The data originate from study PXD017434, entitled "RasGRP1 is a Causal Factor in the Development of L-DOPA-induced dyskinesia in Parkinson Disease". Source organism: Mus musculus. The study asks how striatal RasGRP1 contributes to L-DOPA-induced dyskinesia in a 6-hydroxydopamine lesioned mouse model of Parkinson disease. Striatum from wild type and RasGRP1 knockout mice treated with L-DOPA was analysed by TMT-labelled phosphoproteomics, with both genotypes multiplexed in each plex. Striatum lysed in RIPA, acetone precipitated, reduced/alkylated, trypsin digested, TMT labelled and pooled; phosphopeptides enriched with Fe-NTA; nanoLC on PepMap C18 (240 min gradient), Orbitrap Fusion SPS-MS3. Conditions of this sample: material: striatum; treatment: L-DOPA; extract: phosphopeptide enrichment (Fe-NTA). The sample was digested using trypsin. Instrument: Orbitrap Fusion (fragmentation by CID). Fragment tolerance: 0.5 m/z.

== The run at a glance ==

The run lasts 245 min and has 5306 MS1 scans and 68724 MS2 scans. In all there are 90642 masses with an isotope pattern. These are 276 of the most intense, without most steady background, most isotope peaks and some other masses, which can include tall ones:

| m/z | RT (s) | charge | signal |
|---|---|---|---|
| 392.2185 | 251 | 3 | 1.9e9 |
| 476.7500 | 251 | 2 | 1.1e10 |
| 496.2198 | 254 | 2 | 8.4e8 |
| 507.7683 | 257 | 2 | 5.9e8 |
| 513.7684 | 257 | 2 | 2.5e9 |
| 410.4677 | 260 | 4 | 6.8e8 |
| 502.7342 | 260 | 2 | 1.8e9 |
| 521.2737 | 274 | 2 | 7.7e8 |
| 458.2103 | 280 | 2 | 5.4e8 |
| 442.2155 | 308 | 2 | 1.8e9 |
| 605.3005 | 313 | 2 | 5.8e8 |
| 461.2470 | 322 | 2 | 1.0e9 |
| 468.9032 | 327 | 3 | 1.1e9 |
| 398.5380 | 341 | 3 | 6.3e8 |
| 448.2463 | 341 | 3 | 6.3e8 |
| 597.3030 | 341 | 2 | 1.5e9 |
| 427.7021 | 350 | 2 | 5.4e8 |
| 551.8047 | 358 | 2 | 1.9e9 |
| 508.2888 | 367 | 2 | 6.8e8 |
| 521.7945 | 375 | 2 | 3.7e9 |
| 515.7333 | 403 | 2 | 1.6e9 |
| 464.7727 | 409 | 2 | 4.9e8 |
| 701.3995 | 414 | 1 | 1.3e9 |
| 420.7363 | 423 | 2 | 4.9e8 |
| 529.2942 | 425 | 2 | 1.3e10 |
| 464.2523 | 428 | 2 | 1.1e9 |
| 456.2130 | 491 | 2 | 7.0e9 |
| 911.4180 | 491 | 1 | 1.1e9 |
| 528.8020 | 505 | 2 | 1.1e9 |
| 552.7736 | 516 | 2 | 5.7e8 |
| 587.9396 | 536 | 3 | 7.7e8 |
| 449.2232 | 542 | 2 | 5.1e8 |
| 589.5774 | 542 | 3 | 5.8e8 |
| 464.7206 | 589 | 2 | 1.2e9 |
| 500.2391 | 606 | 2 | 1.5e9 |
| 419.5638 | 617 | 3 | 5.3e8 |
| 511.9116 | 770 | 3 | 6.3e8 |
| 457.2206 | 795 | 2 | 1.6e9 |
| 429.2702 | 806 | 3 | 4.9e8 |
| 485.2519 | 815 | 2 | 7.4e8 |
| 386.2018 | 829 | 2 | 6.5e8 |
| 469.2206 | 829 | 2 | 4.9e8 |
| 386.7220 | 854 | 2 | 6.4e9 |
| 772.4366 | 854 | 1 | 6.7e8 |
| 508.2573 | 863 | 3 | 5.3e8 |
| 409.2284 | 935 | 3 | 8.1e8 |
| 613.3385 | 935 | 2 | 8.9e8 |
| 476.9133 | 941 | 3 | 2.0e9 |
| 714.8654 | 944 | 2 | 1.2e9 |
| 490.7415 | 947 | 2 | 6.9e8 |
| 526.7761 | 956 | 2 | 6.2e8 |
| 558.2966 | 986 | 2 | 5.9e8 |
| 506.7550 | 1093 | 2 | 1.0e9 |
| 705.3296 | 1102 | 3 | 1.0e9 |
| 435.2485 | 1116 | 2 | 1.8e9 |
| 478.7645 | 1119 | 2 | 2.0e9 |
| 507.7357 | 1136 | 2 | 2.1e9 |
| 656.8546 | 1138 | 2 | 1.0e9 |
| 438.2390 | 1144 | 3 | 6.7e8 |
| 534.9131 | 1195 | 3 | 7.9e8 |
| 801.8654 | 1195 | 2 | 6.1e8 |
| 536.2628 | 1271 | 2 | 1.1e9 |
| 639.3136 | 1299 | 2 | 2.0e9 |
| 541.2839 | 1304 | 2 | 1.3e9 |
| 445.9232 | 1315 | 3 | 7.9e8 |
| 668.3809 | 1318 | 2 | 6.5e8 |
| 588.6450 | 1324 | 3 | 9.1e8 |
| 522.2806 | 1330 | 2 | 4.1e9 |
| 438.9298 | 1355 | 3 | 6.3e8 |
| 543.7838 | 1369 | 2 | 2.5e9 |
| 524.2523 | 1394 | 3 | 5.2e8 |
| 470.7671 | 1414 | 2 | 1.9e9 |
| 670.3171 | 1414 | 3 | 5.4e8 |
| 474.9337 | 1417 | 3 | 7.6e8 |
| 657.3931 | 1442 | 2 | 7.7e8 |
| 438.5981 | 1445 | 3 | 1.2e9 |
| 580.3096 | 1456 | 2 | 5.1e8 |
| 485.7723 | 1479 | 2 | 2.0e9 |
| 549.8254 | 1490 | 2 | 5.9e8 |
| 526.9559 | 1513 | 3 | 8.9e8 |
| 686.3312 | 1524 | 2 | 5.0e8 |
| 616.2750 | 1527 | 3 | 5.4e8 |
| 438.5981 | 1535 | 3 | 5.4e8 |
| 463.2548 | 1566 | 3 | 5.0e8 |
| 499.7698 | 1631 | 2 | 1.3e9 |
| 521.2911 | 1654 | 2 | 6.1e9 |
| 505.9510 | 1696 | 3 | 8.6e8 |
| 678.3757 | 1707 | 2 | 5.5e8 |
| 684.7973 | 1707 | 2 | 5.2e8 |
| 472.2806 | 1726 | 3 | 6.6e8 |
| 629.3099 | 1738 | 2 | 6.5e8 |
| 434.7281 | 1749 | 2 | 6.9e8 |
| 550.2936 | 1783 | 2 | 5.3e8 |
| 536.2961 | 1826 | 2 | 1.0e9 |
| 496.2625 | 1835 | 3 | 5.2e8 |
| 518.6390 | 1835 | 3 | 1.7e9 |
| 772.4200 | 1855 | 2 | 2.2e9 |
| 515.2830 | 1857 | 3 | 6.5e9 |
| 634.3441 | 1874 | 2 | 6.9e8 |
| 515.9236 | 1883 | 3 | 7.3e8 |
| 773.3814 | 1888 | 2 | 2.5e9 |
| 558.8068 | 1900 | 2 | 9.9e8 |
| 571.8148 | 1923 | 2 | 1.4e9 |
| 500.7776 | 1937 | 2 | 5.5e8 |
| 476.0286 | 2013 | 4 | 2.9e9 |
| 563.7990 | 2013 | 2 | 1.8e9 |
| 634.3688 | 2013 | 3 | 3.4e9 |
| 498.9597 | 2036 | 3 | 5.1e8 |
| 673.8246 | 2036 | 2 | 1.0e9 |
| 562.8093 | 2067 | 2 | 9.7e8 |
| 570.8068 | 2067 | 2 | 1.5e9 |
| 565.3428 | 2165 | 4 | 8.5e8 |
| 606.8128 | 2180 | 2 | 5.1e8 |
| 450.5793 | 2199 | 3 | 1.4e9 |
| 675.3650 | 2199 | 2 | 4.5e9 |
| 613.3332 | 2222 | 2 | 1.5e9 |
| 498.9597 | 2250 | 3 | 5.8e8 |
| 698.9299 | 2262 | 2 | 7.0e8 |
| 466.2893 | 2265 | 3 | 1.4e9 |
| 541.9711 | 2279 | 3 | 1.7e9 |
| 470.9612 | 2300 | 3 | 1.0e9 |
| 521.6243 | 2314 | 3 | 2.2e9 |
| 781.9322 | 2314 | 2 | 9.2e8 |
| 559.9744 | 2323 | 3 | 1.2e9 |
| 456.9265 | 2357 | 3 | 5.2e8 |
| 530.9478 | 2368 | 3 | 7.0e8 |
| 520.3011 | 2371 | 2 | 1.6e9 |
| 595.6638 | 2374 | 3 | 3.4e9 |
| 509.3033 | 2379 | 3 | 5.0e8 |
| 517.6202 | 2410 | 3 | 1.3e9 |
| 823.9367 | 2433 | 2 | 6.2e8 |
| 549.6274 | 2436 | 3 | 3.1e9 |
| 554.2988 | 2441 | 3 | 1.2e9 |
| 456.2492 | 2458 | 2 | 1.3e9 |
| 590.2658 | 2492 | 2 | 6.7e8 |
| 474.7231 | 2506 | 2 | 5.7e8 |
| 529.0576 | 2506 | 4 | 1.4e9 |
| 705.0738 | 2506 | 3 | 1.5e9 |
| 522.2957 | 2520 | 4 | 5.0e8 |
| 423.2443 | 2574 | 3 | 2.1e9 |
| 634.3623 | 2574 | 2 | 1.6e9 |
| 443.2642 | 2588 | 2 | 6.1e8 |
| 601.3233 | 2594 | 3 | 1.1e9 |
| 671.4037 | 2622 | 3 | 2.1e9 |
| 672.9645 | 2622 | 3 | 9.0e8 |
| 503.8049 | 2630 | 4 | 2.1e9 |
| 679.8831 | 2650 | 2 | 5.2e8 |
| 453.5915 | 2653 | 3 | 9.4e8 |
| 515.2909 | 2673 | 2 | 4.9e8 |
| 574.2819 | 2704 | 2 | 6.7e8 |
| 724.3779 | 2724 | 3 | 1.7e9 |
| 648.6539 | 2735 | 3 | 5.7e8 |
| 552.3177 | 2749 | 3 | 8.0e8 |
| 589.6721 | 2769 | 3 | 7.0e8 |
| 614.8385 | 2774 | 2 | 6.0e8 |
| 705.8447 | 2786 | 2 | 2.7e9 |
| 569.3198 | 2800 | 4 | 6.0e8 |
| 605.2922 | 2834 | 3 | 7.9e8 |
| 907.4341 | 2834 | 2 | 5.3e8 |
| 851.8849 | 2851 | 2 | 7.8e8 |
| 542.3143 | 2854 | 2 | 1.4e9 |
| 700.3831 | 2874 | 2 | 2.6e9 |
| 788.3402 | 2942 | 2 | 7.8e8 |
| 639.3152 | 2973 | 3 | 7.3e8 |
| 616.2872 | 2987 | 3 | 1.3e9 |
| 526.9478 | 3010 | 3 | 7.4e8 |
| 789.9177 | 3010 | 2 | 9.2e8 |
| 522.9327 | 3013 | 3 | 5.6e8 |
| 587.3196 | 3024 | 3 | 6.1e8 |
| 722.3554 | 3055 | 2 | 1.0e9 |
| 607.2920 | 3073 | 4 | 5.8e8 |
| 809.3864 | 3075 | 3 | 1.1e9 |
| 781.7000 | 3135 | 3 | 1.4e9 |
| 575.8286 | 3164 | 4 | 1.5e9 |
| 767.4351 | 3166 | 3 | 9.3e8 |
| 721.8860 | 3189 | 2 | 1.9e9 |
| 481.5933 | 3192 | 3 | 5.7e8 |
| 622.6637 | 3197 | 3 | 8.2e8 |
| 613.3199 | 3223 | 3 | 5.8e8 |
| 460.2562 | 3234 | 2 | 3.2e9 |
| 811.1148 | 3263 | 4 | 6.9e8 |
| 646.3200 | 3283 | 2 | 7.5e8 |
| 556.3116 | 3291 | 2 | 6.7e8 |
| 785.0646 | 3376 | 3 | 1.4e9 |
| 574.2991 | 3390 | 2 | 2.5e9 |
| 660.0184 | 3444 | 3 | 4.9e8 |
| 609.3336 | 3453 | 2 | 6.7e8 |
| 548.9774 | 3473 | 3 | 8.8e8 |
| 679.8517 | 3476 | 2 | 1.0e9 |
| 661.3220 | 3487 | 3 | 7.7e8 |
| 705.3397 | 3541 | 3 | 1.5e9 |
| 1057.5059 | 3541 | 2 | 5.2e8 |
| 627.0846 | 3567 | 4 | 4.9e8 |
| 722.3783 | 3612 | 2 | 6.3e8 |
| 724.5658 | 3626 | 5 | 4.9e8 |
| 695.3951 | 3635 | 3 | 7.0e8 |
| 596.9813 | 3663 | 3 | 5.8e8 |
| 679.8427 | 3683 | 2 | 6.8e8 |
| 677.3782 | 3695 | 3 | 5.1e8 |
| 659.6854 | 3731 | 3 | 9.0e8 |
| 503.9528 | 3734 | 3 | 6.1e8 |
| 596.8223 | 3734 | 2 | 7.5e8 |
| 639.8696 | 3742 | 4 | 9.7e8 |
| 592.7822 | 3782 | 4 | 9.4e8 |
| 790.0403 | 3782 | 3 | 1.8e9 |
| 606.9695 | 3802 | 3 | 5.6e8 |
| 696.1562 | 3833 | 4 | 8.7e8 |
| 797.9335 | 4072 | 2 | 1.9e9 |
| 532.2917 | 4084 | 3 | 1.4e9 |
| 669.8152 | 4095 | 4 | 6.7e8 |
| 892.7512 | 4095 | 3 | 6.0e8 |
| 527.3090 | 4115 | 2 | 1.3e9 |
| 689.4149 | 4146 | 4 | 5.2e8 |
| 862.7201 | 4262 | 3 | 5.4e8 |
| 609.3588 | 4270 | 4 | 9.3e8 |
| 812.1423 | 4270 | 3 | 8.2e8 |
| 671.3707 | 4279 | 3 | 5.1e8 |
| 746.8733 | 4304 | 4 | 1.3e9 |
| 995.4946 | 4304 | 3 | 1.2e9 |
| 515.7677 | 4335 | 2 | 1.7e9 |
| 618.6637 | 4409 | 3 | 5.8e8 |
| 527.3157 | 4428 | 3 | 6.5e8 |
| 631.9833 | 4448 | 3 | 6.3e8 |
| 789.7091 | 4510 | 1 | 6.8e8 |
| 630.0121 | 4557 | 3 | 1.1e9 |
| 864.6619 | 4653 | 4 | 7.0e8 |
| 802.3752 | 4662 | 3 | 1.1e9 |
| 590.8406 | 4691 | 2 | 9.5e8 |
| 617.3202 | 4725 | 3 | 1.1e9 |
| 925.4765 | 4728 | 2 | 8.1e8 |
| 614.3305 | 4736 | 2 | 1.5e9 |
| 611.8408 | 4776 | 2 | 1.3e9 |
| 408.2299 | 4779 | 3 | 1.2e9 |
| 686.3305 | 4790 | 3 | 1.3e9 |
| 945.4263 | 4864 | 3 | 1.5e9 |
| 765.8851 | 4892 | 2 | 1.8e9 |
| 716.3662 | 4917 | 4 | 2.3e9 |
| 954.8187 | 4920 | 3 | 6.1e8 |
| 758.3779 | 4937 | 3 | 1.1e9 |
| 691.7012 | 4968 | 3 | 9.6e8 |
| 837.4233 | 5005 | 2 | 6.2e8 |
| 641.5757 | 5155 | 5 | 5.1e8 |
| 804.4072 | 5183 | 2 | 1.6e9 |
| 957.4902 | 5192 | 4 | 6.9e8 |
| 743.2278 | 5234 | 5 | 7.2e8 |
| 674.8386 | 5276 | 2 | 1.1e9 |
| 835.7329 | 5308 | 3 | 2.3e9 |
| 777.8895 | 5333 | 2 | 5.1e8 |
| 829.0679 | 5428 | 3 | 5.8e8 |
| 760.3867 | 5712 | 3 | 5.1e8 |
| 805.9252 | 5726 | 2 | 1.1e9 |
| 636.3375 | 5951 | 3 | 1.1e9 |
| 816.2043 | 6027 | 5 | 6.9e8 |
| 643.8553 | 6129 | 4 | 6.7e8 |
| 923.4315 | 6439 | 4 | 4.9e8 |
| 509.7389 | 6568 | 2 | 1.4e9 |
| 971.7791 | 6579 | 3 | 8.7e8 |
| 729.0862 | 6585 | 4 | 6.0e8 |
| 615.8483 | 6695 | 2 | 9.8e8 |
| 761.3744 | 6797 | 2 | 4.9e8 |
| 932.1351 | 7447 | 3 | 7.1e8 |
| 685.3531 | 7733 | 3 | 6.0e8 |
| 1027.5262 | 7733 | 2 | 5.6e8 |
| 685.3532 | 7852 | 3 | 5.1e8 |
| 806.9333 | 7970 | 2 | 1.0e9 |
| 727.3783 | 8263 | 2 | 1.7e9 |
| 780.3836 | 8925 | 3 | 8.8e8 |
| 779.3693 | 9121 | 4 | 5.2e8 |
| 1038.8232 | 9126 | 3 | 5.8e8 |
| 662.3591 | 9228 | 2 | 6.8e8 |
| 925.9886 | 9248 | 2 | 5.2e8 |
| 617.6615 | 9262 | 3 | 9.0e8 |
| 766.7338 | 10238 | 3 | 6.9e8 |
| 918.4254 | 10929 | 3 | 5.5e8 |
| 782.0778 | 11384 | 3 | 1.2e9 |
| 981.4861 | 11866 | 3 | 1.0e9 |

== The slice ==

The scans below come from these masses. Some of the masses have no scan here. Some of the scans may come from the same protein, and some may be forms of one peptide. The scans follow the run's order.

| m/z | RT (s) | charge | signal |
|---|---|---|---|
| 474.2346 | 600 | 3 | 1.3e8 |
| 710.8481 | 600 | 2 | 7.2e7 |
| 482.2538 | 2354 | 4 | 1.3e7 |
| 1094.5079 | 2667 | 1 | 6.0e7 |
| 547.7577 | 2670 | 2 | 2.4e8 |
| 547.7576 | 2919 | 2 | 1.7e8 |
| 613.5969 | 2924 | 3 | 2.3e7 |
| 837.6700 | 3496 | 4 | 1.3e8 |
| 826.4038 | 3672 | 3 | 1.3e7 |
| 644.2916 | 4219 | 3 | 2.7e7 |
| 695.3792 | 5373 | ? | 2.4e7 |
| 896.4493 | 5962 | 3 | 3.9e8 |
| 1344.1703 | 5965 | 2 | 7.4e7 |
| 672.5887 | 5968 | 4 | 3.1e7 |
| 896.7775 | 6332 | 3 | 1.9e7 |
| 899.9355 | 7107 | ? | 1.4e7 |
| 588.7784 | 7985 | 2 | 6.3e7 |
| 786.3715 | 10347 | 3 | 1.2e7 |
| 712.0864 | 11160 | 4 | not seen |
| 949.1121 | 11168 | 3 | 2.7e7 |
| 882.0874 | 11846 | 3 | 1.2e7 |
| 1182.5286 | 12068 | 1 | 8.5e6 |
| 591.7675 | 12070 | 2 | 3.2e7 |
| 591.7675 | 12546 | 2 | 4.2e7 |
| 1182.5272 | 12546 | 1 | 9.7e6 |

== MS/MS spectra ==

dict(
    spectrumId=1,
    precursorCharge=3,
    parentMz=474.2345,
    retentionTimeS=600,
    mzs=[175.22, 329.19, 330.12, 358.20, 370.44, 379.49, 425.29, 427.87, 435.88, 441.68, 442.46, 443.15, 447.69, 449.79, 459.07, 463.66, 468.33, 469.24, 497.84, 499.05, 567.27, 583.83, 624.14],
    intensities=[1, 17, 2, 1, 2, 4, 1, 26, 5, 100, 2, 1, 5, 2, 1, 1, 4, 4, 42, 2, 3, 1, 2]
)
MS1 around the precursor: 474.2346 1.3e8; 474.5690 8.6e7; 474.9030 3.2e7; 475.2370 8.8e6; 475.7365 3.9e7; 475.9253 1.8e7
Fragment ions: y3 at 329.19, b4²⁺ at 370.44, b5²⁺ at 427.87, prec-H3PO4³⁺ at 441.68, prec-H2O³⁺ at 468.33, y5-H3PO4 at 469.24, b7-H3PO4²⁺ at 497.84, y5 at 567.27
Hits: {"(tmt)-QPQRDAS(ph)PGR": 0.99}

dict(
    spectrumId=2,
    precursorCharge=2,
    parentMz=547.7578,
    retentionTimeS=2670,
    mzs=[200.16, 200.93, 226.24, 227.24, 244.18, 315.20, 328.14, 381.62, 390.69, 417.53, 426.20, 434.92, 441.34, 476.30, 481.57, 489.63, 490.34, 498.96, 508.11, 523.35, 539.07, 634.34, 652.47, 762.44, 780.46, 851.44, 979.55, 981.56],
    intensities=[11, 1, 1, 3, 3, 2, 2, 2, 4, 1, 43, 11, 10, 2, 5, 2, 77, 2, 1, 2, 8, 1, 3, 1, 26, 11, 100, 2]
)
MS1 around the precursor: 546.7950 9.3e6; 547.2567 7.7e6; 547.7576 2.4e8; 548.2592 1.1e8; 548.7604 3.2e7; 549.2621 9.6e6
Fragment ions: y2-NH3 at 227.24, y2 at 244.18, y3 at 315.20, prec-H2O²⁺ at 539.07, b4-H2O at 634.34, b4 at 652.47, b5-H2O at 762.44, b5 at 780.46, b6 at 851.44, b7 at 979.55
Hits: {"(tmt)-AS(ph)PSQAQP": 0.95}

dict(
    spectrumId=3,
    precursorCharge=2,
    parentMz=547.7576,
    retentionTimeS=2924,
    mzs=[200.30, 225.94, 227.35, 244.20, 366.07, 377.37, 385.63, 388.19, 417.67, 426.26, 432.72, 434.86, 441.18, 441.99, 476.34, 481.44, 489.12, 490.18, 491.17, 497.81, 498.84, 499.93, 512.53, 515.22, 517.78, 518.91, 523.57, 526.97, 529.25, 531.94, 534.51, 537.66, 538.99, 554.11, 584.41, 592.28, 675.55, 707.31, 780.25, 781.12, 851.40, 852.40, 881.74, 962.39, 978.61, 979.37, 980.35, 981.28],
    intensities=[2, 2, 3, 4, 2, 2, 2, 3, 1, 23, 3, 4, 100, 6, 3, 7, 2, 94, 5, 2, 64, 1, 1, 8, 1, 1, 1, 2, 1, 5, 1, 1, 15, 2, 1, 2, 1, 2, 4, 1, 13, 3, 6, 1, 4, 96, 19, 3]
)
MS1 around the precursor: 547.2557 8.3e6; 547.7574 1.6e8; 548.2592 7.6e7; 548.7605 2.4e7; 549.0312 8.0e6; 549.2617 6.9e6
The same precursor as scan 2, but 4 min later. A modification may sit on another residue here, which would move the fragments between the two sites. Shared peaks include that scan's b5, b6, b7 and y2.
Fragment ions: y2-H2O at 225.94, y2 at 244.20, b2 at 388.19, y4-NH3 at 426.26, prec-H3PO4²⁺ at 498.84, prec-H2O²⁺ at 538.99, y5-H2O at 592.28, b5 at 780.25, b5 isotope at 781.12, b6 at 851.40, b6 isotope at 852.40, b7 at 979.37, b7 isotope at 980.35
Hits: {"(tmt)-ASPS(ph)QAQP": 0.95}

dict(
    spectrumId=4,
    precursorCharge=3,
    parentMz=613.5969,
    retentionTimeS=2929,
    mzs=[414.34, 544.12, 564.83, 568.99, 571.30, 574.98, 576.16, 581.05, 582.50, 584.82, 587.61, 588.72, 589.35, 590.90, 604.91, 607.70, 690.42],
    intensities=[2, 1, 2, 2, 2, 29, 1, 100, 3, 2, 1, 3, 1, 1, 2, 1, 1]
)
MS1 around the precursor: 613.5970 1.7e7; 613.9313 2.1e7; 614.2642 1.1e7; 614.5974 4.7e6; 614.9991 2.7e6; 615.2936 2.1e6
Fragment ions: b7²⁺ at 574.98, prec-H3PO4³⁺ at 581.05
Hits: {"(tmt)-HMS(ph)SMEHSEEGLR": 0.55, "(tmt)-HMSS(ph)MEHSEEGLR": 0.35}

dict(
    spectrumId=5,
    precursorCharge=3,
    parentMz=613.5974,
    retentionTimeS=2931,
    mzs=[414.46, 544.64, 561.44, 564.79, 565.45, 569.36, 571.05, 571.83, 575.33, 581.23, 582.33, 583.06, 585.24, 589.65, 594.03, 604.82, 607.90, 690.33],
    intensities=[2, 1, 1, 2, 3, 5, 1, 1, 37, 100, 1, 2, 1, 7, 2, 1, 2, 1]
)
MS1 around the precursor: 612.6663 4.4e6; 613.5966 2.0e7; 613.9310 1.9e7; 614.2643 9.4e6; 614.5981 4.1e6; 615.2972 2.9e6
Fragment ions: y7²⁺ at 414.46, b7²⁺ at 575.33, prec-H3PO4³⁺ at 581.23
Hits: {"(tmt)-HMSS(ph)MEHSEEGLR": 0.55, "(tmt)-HMS(ph)SMEHSEEGLR": 0.35}

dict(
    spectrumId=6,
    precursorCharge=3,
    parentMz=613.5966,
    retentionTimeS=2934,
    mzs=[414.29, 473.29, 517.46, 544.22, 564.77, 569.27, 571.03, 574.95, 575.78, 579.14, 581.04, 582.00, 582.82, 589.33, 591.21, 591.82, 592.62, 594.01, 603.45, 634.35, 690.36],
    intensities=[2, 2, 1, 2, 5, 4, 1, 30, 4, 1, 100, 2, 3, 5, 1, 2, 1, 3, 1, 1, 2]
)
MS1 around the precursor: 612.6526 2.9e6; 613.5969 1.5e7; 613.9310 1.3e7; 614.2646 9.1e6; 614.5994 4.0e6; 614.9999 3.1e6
Fragment ions: y9²⁺ at 544.22, b7²⁺ at 574.95, prec-H3PO4³⁺ at 581.04
Hits: {"(tmt)-HMSS(ph)MEHSEEGLR": 0.60, "(tmt)-HMS(ph)SMEHSEEGLR": 0.35}

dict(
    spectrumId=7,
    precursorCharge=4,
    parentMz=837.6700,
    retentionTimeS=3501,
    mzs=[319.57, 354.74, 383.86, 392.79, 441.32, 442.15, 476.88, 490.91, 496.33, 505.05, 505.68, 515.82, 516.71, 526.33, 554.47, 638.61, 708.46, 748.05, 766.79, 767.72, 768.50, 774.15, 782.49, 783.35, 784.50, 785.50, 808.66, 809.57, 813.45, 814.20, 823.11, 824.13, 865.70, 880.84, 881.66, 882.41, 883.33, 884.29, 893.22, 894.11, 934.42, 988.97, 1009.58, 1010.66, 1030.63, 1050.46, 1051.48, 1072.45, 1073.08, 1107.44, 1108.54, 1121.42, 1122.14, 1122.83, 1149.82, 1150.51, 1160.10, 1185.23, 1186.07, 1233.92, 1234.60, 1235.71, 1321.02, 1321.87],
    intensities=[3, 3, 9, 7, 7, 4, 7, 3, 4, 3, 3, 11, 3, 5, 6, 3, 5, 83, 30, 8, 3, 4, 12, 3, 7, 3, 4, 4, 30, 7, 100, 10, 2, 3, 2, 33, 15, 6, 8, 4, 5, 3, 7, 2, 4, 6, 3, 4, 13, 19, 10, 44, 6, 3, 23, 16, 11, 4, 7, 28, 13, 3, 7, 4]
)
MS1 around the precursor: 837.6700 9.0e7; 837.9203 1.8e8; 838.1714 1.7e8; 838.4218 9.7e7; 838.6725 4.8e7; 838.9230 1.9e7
Fragment ions: y10²⁺ at 515.82, y7 at 708.46, y22³⁺ at 748.05, y23³⁺ at 766.79, y16²⁺ at 782.49, b5-H3PO4 at 784.50, b5-H3PO4 isotope at 785.50, prec-H3PO4⁴⁺ at 813.45, y25³⁺ at 823.11, b5 at 882.41, b5 isotope at 883.33, b8-H3PO4 at 1009.58, b8-H3PO4 isotope at 1010.66, y10 at 1030.63, b7 at 1050.46, b7 isotope at 1051.48, b8 at 1107.44, b8 isotope at 1108.54, y22²⁺ at 1121.42, y23²⁺ at 1149.82, b20-H2O²⁺ at 1150.51, y24²⁺ at 1185.23, y25²⁺ at 1233.92
Hits: {"(tmt)-QTS(ph)QQPAGPPAQQRPPPQGGPPQPGPGPQR": 0.65, "(tmt)-QT(ph)SQQPAGPPAQQRPPPQGGPPQPGPGPQR": 0.25}

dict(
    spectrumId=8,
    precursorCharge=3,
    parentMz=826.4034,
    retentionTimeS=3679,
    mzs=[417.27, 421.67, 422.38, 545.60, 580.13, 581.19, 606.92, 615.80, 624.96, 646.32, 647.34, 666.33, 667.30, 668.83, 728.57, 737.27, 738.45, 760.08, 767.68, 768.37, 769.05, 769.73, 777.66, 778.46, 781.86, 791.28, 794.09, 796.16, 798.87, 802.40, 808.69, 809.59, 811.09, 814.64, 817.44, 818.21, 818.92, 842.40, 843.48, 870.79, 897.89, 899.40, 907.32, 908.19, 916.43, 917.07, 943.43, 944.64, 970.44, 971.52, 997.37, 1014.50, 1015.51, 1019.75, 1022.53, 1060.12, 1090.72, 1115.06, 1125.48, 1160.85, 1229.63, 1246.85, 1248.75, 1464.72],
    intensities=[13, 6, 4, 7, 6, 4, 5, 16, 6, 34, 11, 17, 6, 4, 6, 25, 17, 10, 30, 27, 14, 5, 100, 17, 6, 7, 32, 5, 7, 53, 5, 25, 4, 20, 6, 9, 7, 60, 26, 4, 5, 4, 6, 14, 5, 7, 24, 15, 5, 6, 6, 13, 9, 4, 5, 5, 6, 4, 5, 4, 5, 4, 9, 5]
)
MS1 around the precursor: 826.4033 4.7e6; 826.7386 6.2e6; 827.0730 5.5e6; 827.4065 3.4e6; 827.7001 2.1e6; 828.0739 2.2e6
Fragment ions: y4 at 417.27, y8²⁺ at 421.67, y12²⁺ at 615.80, y6 at 646.32, y6 isotope at 647.34, b4 at 666.33, b4 isotope at 667.30, b5 at 737.27, b13²⁺ at 767.68, prec-H3PO4³⁺ at 794.09, b14-H2O²⁺ at 809.59, b14²⁺ or b15-H3PO4²⁺ at 818.21, y8 at 842.40, y8 isotope at 843.48, b16²⁺ at 916.43, y9 at 943.43, y10 at 1014.50, y10 isotope at 1015.51, y12 at 1229.63
Hits: {"(tmt)-S(ph)PTAAPQQSASQATPVTQGQGR": 0.75, "(tmt)-SPT(ph)AAPQQSASQATPVTQGQGR": 0.15}

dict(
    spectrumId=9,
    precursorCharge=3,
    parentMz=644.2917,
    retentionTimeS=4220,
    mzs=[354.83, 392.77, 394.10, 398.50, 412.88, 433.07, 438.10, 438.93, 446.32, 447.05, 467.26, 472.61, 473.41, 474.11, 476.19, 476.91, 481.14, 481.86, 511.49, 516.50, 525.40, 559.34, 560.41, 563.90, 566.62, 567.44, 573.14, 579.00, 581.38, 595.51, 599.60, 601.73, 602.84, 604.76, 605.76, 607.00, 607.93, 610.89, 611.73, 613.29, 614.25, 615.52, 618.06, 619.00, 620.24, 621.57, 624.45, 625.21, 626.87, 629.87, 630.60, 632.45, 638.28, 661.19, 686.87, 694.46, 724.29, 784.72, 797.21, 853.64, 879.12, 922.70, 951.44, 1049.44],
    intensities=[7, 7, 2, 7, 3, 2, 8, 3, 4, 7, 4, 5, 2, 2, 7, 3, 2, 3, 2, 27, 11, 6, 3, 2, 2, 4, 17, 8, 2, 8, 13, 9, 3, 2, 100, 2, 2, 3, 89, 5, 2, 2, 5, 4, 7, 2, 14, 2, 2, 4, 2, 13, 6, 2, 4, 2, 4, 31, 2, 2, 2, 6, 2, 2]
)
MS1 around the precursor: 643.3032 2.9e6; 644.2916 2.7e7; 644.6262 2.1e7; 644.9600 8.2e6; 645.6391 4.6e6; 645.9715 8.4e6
Fragment ions: b5-H3PO4²⁺ at 354.83, y8²⁺ at 392.77, y4 at 446.32, y9²⁺ at 476.19, y15-H3PO4³⁺ at 516.50, b8-H3PO4²⁺ at 525.40, y5 at 559.34, prec-H3PO4³⁺ at 611.73, b11²⁺ at 686.87, y8 or b13-H2O²⁺ at 784.72, y9 at 951.44, b8-H3PO4 at 1049.44
Hits: {"(tmt)-GSHS(ph)QSSS(ph)PGALTLGR": 0.55, "(tmt)-GS(ph)HSQSSS(ph)PGALTLGR": 0.15, "(tmt)-GSHSQS(ph)SS(ph)PGALTLGR": 0.10}

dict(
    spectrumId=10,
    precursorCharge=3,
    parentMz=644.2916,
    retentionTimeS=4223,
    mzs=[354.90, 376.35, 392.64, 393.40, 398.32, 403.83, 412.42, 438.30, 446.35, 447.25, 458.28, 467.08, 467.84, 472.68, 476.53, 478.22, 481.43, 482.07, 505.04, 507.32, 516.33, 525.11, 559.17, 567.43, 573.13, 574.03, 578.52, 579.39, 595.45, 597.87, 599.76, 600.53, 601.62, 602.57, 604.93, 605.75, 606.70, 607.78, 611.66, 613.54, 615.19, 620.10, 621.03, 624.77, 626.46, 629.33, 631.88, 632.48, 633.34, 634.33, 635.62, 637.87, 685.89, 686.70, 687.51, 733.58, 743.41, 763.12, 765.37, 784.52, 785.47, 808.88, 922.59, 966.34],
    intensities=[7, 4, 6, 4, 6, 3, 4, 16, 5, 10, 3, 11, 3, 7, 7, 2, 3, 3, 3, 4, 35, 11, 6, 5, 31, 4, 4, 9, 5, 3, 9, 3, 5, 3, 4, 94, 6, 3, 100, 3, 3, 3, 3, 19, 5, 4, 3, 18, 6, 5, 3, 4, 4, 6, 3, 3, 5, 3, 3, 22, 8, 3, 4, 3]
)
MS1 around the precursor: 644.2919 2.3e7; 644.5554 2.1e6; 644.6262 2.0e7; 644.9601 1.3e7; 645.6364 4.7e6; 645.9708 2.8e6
Fragment ions: b6-H2O²⁺ at 438.30, y4 at 446.35, b6²⁺ at 447.25, y15-H3PO4³⁺ at 516.33, b8-H3PO4²⁺ at 525.11, prec-H3PO4³⁺ at 611.66, b11-H3PO4²⁺ at 637.87, y8 at 784.52, y8 isotope at 785.47
Hits: {"(tmt)-GSHS(ph)QSSS(ph)PGALTLGR": 0.35, "(tmt)-GS(ph)HSQSSS(ph)PGALTLGR": 0.25, "(tmt)-GSHS(ph)QSS(ph)SPGALTLGR": 0.10, "(tmt)-GSHSQS(ph)SS(ph)PGALTLGR": 0.10}

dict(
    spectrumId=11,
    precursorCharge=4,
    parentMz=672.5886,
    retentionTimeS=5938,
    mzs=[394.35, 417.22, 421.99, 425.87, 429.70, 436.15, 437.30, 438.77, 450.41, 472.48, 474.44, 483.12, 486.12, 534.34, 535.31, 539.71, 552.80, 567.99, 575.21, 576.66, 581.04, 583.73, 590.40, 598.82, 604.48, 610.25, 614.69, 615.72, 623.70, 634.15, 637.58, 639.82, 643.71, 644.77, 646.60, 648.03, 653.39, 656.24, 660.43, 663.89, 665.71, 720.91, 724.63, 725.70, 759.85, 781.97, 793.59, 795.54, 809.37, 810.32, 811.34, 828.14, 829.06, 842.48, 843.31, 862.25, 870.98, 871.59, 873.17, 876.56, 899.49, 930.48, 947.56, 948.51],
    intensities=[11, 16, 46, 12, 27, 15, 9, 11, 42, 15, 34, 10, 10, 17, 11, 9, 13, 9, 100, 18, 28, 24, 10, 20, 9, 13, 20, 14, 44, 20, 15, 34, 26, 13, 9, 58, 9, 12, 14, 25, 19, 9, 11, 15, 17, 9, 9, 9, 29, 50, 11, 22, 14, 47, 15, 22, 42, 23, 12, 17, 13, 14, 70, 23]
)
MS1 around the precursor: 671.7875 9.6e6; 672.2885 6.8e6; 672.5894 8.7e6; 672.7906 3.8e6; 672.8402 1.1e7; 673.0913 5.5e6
Fragment ions: y4 at 417.22, y8²⁺ at 421.99, prec-H3PO4⁴⁺ at 648.03, b13-H3PO4²⁺ at 724.63, y8 at 842.48, y8 isotope at 843.31, y17²⁺ at 870.98, b15²⁺ at 873.17, b6 at 876.56, b7 at 947.56, b7 isotope at 948.51
Hits: {"(tmt)-LPS(ph)PTAAPQQSASQATPVTQGQGR": 0.85, "(tmt)-LPSPT(ph)AAPQQSASQATPVTQGQGR": 0.05}

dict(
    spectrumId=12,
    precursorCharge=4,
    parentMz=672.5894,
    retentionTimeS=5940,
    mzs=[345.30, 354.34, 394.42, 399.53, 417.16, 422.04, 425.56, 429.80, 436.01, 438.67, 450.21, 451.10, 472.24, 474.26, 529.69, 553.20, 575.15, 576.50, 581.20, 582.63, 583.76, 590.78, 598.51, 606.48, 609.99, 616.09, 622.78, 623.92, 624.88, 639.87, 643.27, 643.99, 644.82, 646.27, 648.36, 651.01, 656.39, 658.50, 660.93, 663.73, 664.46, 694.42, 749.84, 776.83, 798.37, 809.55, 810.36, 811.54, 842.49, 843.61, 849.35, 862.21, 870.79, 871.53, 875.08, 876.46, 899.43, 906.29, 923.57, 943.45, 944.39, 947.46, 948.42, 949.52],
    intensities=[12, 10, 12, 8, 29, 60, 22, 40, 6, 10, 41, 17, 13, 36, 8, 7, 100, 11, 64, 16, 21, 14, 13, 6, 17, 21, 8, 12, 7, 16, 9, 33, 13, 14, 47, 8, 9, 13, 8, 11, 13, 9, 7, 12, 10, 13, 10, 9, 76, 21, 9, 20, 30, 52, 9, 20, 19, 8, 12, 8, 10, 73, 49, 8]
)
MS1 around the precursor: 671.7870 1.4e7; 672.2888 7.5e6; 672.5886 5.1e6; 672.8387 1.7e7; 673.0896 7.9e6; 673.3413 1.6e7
Same precursor as scan 11 and at about the same time. Recurring here: that scan's b6, b7, y4, y8 and y17²⁺.
Fragment ions: y4 at 417.16, y6 at 646.27, prec-H3PO4⁴⁺ at 648.36, y8 at 842.49, y8 isotope at 843.61, y17²⁺ at 870.79, b6 at 876.46, y9 at 943.45, b7 at 947.46, b7 isotope at 948.42
Hits: {"(tmt)-LPS(ph)PTAAPQQSASQATPVTQGQGR": 0.85}

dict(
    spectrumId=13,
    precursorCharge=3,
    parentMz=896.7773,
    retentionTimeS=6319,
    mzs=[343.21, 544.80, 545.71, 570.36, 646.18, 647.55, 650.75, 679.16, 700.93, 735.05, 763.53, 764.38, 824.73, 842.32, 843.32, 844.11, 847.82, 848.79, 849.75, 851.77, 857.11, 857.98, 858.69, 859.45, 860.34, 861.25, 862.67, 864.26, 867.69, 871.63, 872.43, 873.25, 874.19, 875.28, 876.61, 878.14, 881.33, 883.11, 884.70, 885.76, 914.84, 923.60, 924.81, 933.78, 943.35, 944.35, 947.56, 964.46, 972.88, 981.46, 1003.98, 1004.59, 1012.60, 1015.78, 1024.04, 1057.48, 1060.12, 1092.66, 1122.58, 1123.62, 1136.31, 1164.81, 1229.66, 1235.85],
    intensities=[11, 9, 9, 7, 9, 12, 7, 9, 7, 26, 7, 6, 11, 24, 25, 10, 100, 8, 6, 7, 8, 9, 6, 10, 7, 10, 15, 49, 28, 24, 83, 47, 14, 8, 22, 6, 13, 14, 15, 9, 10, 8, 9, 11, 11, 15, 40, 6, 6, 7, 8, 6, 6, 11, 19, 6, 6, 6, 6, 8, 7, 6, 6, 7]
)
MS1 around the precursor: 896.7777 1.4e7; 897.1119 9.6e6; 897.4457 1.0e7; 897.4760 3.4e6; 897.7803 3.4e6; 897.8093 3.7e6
Fragment ions: b1 or y3-H2O at 343.21, y6 at 647.55, y14²⁺ at 735.05, y8 at 843.32, y17-H3PO4²⁺ or y16²⁺ at 862.67, prec-H3PO4³⁺ at 864.26, b7 at 867.69, y19-H3PO4²⁺ at 933.78, y9 at 944.35, b8 at 964.46, b18-H2O²⁺ at 1012.60, y10 at 1015.78, y20-H2O²⁺ at 1024.04, b9 at 1092.66, b20²⁺ at 1136.31
Hits: {"(tmt)-LPSPTAAPQQS(ph)ASQATPVTQGQ(deam)GR": 0.15, "(tmt)-LPSPTAAPQQS(ph)ASQATPVTQ(deam)GQGR": 0.15, "(tmt)-LPS(ph)PTAAPQQSASQATPVTQGQGR at M+1": 0.10, "(tmt)-LPSPTAAPQQ(deam)S(ph)ASQATPVTQGQGR": 0.05}

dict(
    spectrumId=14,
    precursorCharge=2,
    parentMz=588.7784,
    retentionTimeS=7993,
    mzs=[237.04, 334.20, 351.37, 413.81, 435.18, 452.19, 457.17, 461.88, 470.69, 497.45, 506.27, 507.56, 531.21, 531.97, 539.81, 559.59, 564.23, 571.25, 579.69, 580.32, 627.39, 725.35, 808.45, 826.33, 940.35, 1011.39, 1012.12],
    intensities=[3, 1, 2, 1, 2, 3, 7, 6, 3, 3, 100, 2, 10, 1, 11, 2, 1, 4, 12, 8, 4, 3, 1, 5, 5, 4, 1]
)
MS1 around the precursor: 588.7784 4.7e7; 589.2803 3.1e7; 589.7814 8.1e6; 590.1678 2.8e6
Fragment ions: y2 at 237.04, y4-NH3 at 435.18, y4 at 452.19, prec-H3PO4²⁺ at 539.81, prec-H2O²⁺ at 579.69, b4-H3PO4 at 627.39, b4 at 725.35, b5 at 826.33, b6 at 940.35, b7 at 1011.39
Hits: {"(tmt)-S(ph)QSLTNAF": 0.55, "(tmt)-SQS(ph)LTNAF": 0.40}

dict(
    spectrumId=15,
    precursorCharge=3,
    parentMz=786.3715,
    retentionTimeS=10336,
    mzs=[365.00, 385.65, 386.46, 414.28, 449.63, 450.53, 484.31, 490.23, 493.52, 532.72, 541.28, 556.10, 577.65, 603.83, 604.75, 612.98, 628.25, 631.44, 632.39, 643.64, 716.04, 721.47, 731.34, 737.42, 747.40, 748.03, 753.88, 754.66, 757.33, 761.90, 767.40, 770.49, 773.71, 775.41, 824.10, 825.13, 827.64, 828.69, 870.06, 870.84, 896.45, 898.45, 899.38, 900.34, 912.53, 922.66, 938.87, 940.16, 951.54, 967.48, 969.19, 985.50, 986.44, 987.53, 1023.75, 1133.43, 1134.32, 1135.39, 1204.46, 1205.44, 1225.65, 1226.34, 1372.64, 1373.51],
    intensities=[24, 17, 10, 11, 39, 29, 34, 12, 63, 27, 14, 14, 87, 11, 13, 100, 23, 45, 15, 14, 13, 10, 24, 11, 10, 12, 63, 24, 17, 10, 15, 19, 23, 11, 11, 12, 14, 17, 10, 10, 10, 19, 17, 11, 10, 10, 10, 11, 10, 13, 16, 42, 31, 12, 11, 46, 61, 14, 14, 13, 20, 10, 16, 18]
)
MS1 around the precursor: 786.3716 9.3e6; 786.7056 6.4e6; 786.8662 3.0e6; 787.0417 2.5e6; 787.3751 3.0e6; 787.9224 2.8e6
Fragment ions: y5 at 484.31, b9²⁺ at 493.52, y6 at 541.28, b12²⁺ at 612.98, y7 at 628.25, b5 at 631.44, b5 isotope at 632.39, prec-H3PO4³⁺ at 753.88, b7 at 827.64, b8 at 898.45, b9-H2O at 967.48, b9 at 985.50, b9 isotope at 986.44, y12 at 1133.43, y13 at 1204.46, y13 isotope at 1205.44, y15 at 1372.64
Hits: {"(tmt)-ASTAAPVASPAAPS(ph)PGSSGGGGFF": 0.60, "(tmt)-ASTAAPVASPAAPSPGS(ph)SGGGGFF": 0.20, "(tmt)-ASTAAPVASPAAPSPGSS(ph)GGGGFF": 0.05}

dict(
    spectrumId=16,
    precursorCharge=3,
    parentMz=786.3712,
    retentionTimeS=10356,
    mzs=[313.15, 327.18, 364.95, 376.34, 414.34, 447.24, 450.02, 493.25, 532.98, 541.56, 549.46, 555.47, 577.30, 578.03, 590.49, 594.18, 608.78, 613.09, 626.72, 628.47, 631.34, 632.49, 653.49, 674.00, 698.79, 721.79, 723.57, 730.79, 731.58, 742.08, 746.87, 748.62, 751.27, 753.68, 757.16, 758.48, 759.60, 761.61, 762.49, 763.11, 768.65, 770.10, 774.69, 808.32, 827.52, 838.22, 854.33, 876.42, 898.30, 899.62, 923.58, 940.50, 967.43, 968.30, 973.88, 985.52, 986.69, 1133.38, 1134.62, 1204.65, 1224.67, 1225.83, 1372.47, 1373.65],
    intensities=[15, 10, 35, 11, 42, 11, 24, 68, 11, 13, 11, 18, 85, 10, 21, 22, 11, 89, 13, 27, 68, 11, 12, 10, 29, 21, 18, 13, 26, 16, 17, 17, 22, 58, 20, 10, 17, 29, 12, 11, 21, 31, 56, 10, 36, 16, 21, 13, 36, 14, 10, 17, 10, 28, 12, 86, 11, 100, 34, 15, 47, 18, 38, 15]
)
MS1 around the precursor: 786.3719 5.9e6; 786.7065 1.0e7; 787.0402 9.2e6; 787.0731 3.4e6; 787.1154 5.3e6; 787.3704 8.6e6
Fragment ions: y2 at 313.15, b7²⁺ at 414.34, b9²⁺ at 493.25, b12²⁺ at 613.09, b5 at 631.34, b5 isotope at 632.49, prec-H3PO4³⁺ at 753.68, b7 at 827.52, b9-H2O at 967.43, b22-H3PO4²⁺ at 973.88, b9 at 985.52, b9 isotope at 986.69, y12 at 1133.38, b12 at 1224.67, b12 isotope at 1225.83, y15 at 1372.47, y15 isotope at 1373.65
Hits: {"(tmt)-ASTAAPVASPAAPS(ph)PGSSGGGGFF": 0.55, "(tmt)-ASTAAPVASPAAPSPGS(ph)SGGGGFF": 0.20, "(tmt)-ASTAAPVASPAAPSPGSS(ph)GGGGFF": 0.10}

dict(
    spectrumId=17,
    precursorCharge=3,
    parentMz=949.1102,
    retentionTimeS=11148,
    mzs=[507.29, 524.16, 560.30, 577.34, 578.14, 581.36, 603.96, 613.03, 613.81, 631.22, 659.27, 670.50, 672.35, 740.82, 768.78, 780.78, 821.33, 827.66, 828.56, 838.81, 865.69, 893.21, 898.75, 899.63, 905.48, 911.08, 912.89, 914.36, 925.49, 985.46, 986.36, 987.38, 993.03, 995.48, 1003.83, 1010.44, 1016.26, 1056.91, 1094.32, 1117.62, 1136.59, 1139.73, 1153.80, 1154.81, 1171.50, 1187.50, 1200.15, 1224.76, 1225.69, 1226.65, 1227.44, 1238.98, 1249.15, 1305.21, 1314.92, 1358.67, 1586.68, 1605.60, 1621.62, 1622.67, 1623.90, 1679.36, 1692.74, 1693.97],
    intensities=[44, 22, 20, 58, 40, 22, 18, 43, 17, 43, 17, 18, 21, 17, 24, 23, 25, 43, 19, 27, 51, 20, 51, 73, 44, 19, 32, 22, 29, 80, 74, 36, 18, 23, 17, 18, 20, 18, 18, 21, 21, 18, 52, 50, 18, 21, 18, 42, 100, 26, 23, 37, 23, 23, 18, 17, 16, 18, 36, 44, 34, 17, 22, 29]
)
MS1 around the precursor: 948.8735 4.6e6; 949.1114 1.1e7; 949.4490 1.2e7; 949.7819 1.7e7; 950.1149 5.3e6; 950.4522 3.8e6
Fragment ions: b4 at 560.30, b5 at 631.22, b7 at 827.66, b7 isotope at 828.56, b8 at 898.75, b9 at 985.46, y9 at 995.48, b23²⁺ at 1056.91, b11 at 1153.80, b12 at 1224.76, y17 at 1621.62, y17 isotope at 1622.67, y18 at 1692.74
Hits: {"(tmt)-ASTAAPVASPAAPSPGSSGGGGFFS(ph)SLSN": 0.25, "(tmt)-ASTAAPVASPAAPSPGSSGGGGFFSS(ph)LSN": 0.20, "(tmt)-ASTAAPVASPAAPSPGSSGGGGFFSSLS(ph)N": 0.20, "(tmt)-ASTAAPVASPAAPS(ph)PGSSGGGGFFSSLSN": 0.15}

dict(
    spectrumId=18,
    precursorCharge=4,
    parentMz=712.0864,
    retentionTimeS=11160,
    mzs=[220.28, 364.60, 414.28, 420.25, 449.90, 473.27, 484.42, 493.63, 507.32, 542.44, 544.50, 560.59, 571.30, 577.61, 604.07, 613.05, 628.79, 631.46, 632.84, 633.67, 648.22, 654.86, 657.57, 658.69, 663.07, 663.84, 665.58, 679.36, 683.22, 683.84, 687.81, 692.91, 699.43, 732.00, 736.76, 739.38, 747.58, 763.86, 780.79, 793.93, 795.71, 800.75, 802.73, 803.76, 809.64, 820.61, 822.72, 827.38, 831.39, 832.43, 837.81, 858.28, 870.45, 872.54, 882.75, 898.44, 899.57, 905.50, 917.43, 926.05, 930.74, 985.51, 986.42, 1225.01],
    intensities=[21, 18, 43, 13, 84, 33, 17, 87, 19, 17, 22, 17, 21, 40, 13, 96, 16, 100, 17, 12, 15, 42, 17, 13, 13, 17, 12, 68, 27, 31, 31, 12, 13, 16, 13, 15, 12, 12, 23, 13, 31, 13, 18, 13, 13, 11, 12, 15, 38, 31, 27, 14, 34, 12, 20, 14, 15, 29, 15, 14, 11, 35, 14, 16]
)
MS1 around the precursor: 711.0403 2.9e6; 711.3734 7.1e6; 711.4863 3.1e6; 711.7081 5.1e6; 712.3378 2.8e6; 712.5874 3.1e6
Fragment ions: y2 at 220.28, y4 at 420.25, y5 at 507.32, b4 at 560.59, b5 at 631.46, prec-H3PO4⁴⁺ at 687.81, b7-H2O at 809.64, b7 at 827.38, y8 at 858.28, b8 or y9-NH3 at 898.44, b9 or b21-H2O²⁺ at 985.51
Hits: {"(tmt)-ASTAAPVASPAAPS(ph)PGSSGGGGFFSSLSN": 0.50, "(tmt)-ASTAAPVASPAAPSPGSS(ph)GGGGFFSSLSN": 0.15, "(tmt)-ASTAAPVASPAAPSPGS(ph)SGGGGFFSSLSN": 0.15, "(tmt)-ASTAAPVASPAAPSPGSSGGGGFFS(ph)SLSN": 0.05}

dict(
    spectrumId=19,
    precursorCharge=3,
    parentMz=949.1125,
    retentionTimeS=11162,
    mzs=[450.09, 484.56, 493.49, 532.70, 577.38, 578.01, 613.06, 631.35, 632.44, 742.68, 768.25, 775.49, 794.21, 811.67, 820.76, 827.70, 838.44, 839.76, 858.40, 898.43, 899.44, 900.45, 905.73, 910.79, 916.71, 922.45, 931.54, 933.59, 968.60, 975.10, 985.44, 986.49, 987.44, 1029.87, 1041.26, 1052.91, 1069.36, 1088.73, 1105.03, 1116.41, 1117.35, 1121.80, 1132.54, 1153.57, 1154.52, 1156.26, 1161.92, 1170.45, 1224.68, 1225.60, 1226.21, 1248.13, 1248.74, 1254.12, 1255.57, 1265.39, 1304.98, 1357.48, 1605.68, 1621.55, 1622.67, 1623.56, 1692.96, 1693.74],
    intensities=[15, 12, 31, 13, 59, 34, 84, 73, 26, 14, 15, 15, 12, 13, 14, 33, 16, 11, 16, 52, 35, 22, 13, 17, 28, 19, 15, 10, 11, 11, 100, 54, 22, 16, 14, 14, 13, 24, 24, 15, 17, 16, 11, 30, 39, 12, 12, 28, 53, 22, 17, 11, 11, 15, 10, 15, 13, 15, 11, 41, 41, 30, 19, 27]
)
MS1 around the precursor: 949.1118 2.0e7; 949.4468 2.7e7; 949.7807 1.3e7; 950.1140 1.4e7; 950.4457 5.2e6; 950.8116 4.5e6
Fragment ions: b5 at 631.35, b5 isotope at 632.44, y8 at 858.40, b8 at 898.43, b8 isotope at 899.44, b9 or b21-H2O²⁺ at 985.44, y12 at 1116.41, b11 at 1153.57, b12 at 1224.68, b12 isotope at 1225.60, b26-H2O²⁺ at 1248.13, y15 at 1357.48, y17 at 1621.55, y17 isotope at 1622.67
Hits: {"(tmt)-ASTAAPVASPAAPS(ph)PGSSGGGGFFSSLSN": 0.45, "(tmt)-ASTAAPVASPAAPSPGS(ph)SGGGGFFSSLSN": 0.20, "(tmt)-ASTAAPVASPAAPSPGSS(ph)GGGGFFSSLSN": 0.20}

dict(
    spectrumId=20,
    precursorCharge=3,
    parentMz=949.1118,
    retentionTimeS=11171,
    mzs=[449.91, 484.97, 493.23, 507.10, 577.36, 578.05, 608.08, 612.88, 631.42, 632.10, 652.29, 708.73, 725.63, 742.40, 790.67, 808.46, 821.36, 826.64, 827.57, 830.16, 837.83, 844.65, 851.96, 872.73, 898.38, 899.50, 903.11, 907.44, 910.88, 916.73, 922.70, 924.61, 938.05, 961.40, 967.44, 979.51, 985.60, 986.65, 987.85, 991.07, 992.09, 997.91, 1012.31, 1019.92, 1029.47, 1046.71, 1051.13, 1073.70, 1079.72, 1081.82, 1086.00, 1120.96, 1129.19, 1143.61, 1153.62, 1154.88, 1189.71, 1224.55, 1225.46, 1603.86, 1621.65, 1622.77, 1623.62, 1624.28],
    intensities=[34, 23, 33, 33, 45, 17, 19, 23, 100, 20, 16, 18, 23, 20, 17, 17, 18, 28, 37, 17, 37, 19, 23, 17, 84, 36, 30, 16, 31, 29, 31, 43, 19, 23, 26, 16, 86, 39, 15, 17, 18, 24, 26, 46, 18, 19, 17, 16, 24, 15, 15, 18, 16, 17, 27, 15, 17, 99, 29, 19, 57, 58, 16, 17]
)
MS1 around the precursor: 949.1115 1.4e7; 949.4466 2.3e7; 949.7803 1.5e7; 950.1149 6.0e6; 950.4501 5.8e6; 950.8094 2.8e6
Fragment ions: y5 at 507.10, b5 at 631.42, b7 at 827.57, b8 at 898.38, b8 isotope at 899.50, prec-H3PO4³⁺ at 916.73, b9-H2O at 967.44, b9 at 985.60, b9 isotope at 986.65, y11 at 1029.47, b24-H3PO4²⁺ at 1120.96, b11 at 1153.62, b12 at 1224.55, b12 isotope at 1225.46, y17 at 1621.65, y17 isotope at 1622.77
Hits: {"(tmt)-ASTAAPVASPAAPS(ph)PGSSGGGGFFSSLSN": 0.45, "(tmt)-ASTAAPVASPAAPSPGSS(ph)GGGGFFSSLSN": 0.20, "(tmt)-ASTAAPVASPAAPSPGS(ph)SGGGGFFSSLSN": 0.15}

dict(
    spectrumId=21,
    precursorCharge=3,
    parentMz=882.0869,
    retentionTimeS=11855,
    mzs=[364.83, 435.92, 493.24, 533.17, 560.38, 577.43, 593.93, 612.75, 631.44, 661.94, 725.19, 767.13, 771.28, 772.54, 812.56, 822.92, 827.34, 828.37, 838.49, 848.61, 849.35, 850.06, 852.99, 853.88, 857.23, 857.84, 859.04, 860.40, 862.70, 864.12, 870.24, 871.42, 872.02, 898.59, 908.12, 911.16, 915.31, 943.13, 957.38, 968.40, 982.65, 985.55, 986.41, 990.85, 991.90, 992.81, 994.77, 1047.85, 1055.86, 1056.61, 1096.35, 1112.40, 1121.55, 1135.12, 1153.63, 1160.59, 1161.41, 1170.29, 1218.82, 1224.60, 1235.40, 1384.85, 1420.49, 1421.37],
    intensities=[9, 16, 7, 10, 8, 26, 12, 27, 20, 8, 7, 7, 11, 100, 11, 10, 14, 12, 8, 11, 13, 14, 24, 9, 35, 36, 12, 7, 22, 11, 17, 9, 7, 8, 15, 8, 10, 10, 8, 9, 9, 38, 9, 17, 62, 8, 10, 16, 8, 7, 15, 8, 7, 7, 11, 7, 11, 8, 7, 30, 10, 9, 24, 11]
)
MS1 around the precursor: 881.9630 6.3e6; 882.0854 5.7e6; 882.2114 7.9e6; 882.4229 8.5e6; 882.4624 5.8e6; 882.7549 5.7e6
Fragment ions: b4 at 560.38, b5 at 631.44, y8 at 771.28, b7 at 827.34, b8 at 898.59, y10 at 915.31, b9 at 985.55, b9 isotope at 986.41, b21²⁺ at 994.77, b23-H3PO4²⁺ at 1047.85, b23²⁺ at 1096.35, b24-H3PO4²⁺ at 1121.55, b11 at 1153.63, b24²⁺ at 1170.29, b12 at 1224.60, y15 at 1420.49, y15 isotope at 1421.37
Hits: {"(tmt)-ASTAAPVASPAAPS(ph)PGSSGGGGFFSSL": 0.65, "(tmt)-ASTAAPVASPAAPSPGS(ph)SGGGGFFSSL": 0.15, "(tmt)-ASTAAPVASPAAPSPGSS(ph)GGGGFFSSL": 0.05}

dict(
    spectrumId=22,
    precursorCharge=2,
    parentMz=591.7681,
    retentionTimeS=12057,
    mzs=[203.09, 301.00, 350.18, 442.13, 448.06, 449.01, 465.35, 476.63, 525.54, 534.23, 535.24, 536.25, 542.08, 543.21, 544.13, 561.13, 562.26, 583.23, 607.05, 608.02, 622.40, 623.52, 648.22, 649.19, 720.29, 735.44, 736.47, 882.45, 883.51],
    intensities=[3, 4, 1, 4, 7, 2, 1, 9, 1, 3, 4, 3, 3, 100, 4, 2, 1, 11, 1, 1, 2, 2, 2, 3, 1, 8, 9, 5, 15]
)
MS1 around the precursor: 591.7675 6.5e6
Fragment ions: y2-H3PO4 at 203.09, y2 at 301.00, y3-H3PO4 at 350.18, y3 at 448.06, y3 isotope at 449.01, b3 at 535.24, prec-H3PO4²⁺ at 543.21, y4 at 561.13, b4 at 622.40, y5 at 648.22, b5 at 735.44, b6 at 882.45
Hits: {"(tmt)-SFASLFS(ph)D": 0.99}

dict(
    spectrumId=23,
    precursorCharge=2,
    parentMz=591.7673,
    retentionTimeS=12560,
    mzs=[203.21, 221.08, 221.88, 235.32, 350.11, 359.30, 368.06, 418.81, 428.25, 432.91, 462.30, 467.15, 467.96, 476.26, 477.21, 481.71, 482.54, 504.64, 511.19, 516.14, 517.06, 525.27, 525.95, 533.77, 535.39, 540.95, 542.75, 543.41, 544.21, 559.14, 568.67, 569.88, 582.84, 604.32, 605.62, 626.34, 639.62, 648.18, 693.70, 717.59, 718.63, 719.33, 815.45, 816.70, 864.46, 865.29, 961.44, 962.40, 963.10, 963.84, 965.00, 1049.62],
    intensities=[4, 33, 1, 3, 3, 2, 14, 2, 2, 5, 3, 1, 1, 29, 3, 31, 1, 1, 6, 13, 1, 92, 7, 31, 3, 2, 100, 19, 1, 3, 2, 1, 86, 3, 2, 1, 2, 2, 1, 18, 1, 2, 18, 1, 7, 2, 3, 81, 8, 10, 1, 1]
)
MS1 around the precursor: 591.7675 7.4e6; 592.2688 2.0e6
Fragment ions: y2-H2O at 203.21, y2 at 221.08, y3-H2O at 350.11, y3 at 368.06, b3 at 535.39, prec-H3PO4²⁺ at 542.75, prec-H2O²⁺ at 582.84, b4-H3PO4 at 604.32, b5-H3PO4 at 717.59, b5-H3PO4 isotope at 718.63, b5 at 815.45, b6-H3PO4 at 864.46, b6-H3PO4 isotope at 865.29, b6 at 962.40
Hits: {"(tmt)-SFAS(ph)LFSD": 0.85, "(tmt)-S(ph)FASLFSD": 0.15}

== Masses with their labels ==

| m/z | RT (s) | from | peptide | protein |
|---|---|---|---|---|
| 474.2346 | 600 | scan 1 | (tmt)-QPQRDAS(ph)PGR | Syn1 |
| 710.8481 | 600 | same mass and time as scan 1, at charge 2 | (tmt)-QPQRDAS(ph)PGR | Syn1 |
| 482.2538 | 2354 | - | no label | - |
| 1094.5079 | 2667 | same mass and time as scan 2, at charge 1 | (tmt)-AS(ph)PSQAQP | a variant or close relative of Syn1 |
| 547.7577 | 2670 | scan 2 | (tmt)-AS(ph)PSQAQP | a variant or close relative of Syn1 |
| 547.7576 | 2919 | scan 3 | (tmt)-ASPS(ph)QAQP | a variant or close relative of Syn1 |
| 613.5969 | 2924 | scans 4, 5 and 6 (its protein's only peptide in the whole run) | (tmt)-HMSS(ph)MEHSEEGLR (site uncertain) | Bcas3 (rests on one peptide) |
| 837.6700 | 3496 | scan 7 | (tmt)-QTS(ph)QQPAGPPAQQRPPPQGGPPQPGPGPQR (site uncertain) | Syn1 |
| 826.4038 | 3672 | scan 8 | (tmt)-S(ph)PTAAPQQSASQATPVTQGQGR (site uncertain) | Syn1 |
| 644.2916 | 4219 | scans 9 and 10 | (tmt)-GSHS(ph)QSSS(ph)PGALTLGR (site uncertain) | Syn1 |
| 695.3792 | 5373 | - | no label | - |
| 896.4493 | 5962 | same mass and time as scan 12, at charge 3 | (tmt)-LPS(ph)PTAAPQQSASQATPVTQGQGR | Syn1 |
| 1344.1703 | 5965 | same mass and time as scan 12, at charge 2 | (tmt)-LPS(ph)PTAAPQQSASQATPVTQGQGR | Syn1 |
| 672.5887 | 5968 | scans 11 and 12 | (tmt)-LPS(ph)PTAAPQQSASQATPVTQGQGR | Syn1 |
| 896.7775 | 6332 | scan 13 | (tmt)-LPSPTAAPQQS(ph)ASQATPVTQGQ(deam)GR (only a guess) | Syn1, if the peptide is right |
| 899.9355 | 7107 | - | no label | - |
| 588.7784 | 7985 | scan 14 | (tmt)-S(ph)QSLTNAF (site uncertain) | Syn1 (or a close relative) |
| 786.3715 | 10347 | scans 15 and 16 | (tmt)-ASTAAPVASPAAPS(ph)PGSSGGGGFF (site uncertain) | Syn1 |
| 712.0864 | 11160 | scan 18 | (tmt)-ASTAAPVASPAAPS(ph)PGSSGGGGFFSSLSN (site uncertain) | Syn1 |
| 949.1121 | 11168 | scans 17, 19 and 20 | (tmt)-ASTAAPVASPAAPS(ph)PGSSGGGGFFSSLSN (site uncertain) | Syn1 |
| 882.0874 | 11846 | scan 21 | (tmt)-ASTAAPVASPAAPS(ph)PGSSGGGGFFSSL (site uncertain) | Syn1 |
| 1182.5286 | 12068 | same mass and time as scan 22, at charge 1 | (tmt)-SFASLFS(ph)D | Syn1 (or a close relative) |
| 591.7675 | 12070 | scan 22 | (tmt)-SFASLFS(ph)D | Syn1 (or a close relative) |
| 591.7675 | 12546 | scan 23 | (tmt)-SFAS(ph)LFSD (site uncertain) | Syn1 (or a close relative) |
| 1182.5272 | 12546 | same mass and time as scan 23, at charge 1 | (tmt)-SFAS(ph)LFSD (site uncertain) | Syn1 (or a close relative) |

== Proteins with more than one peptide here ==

- Scans 1, 2, 3, 7, 8, 9, 10, 11, 12, 14, 15, 16, 18, 19, 21, 22 and 23: 11 peptides of Synapsin-1 (Syn1, O88935) or of its close relatives. Scans 13, 17 and 20 may belong here too.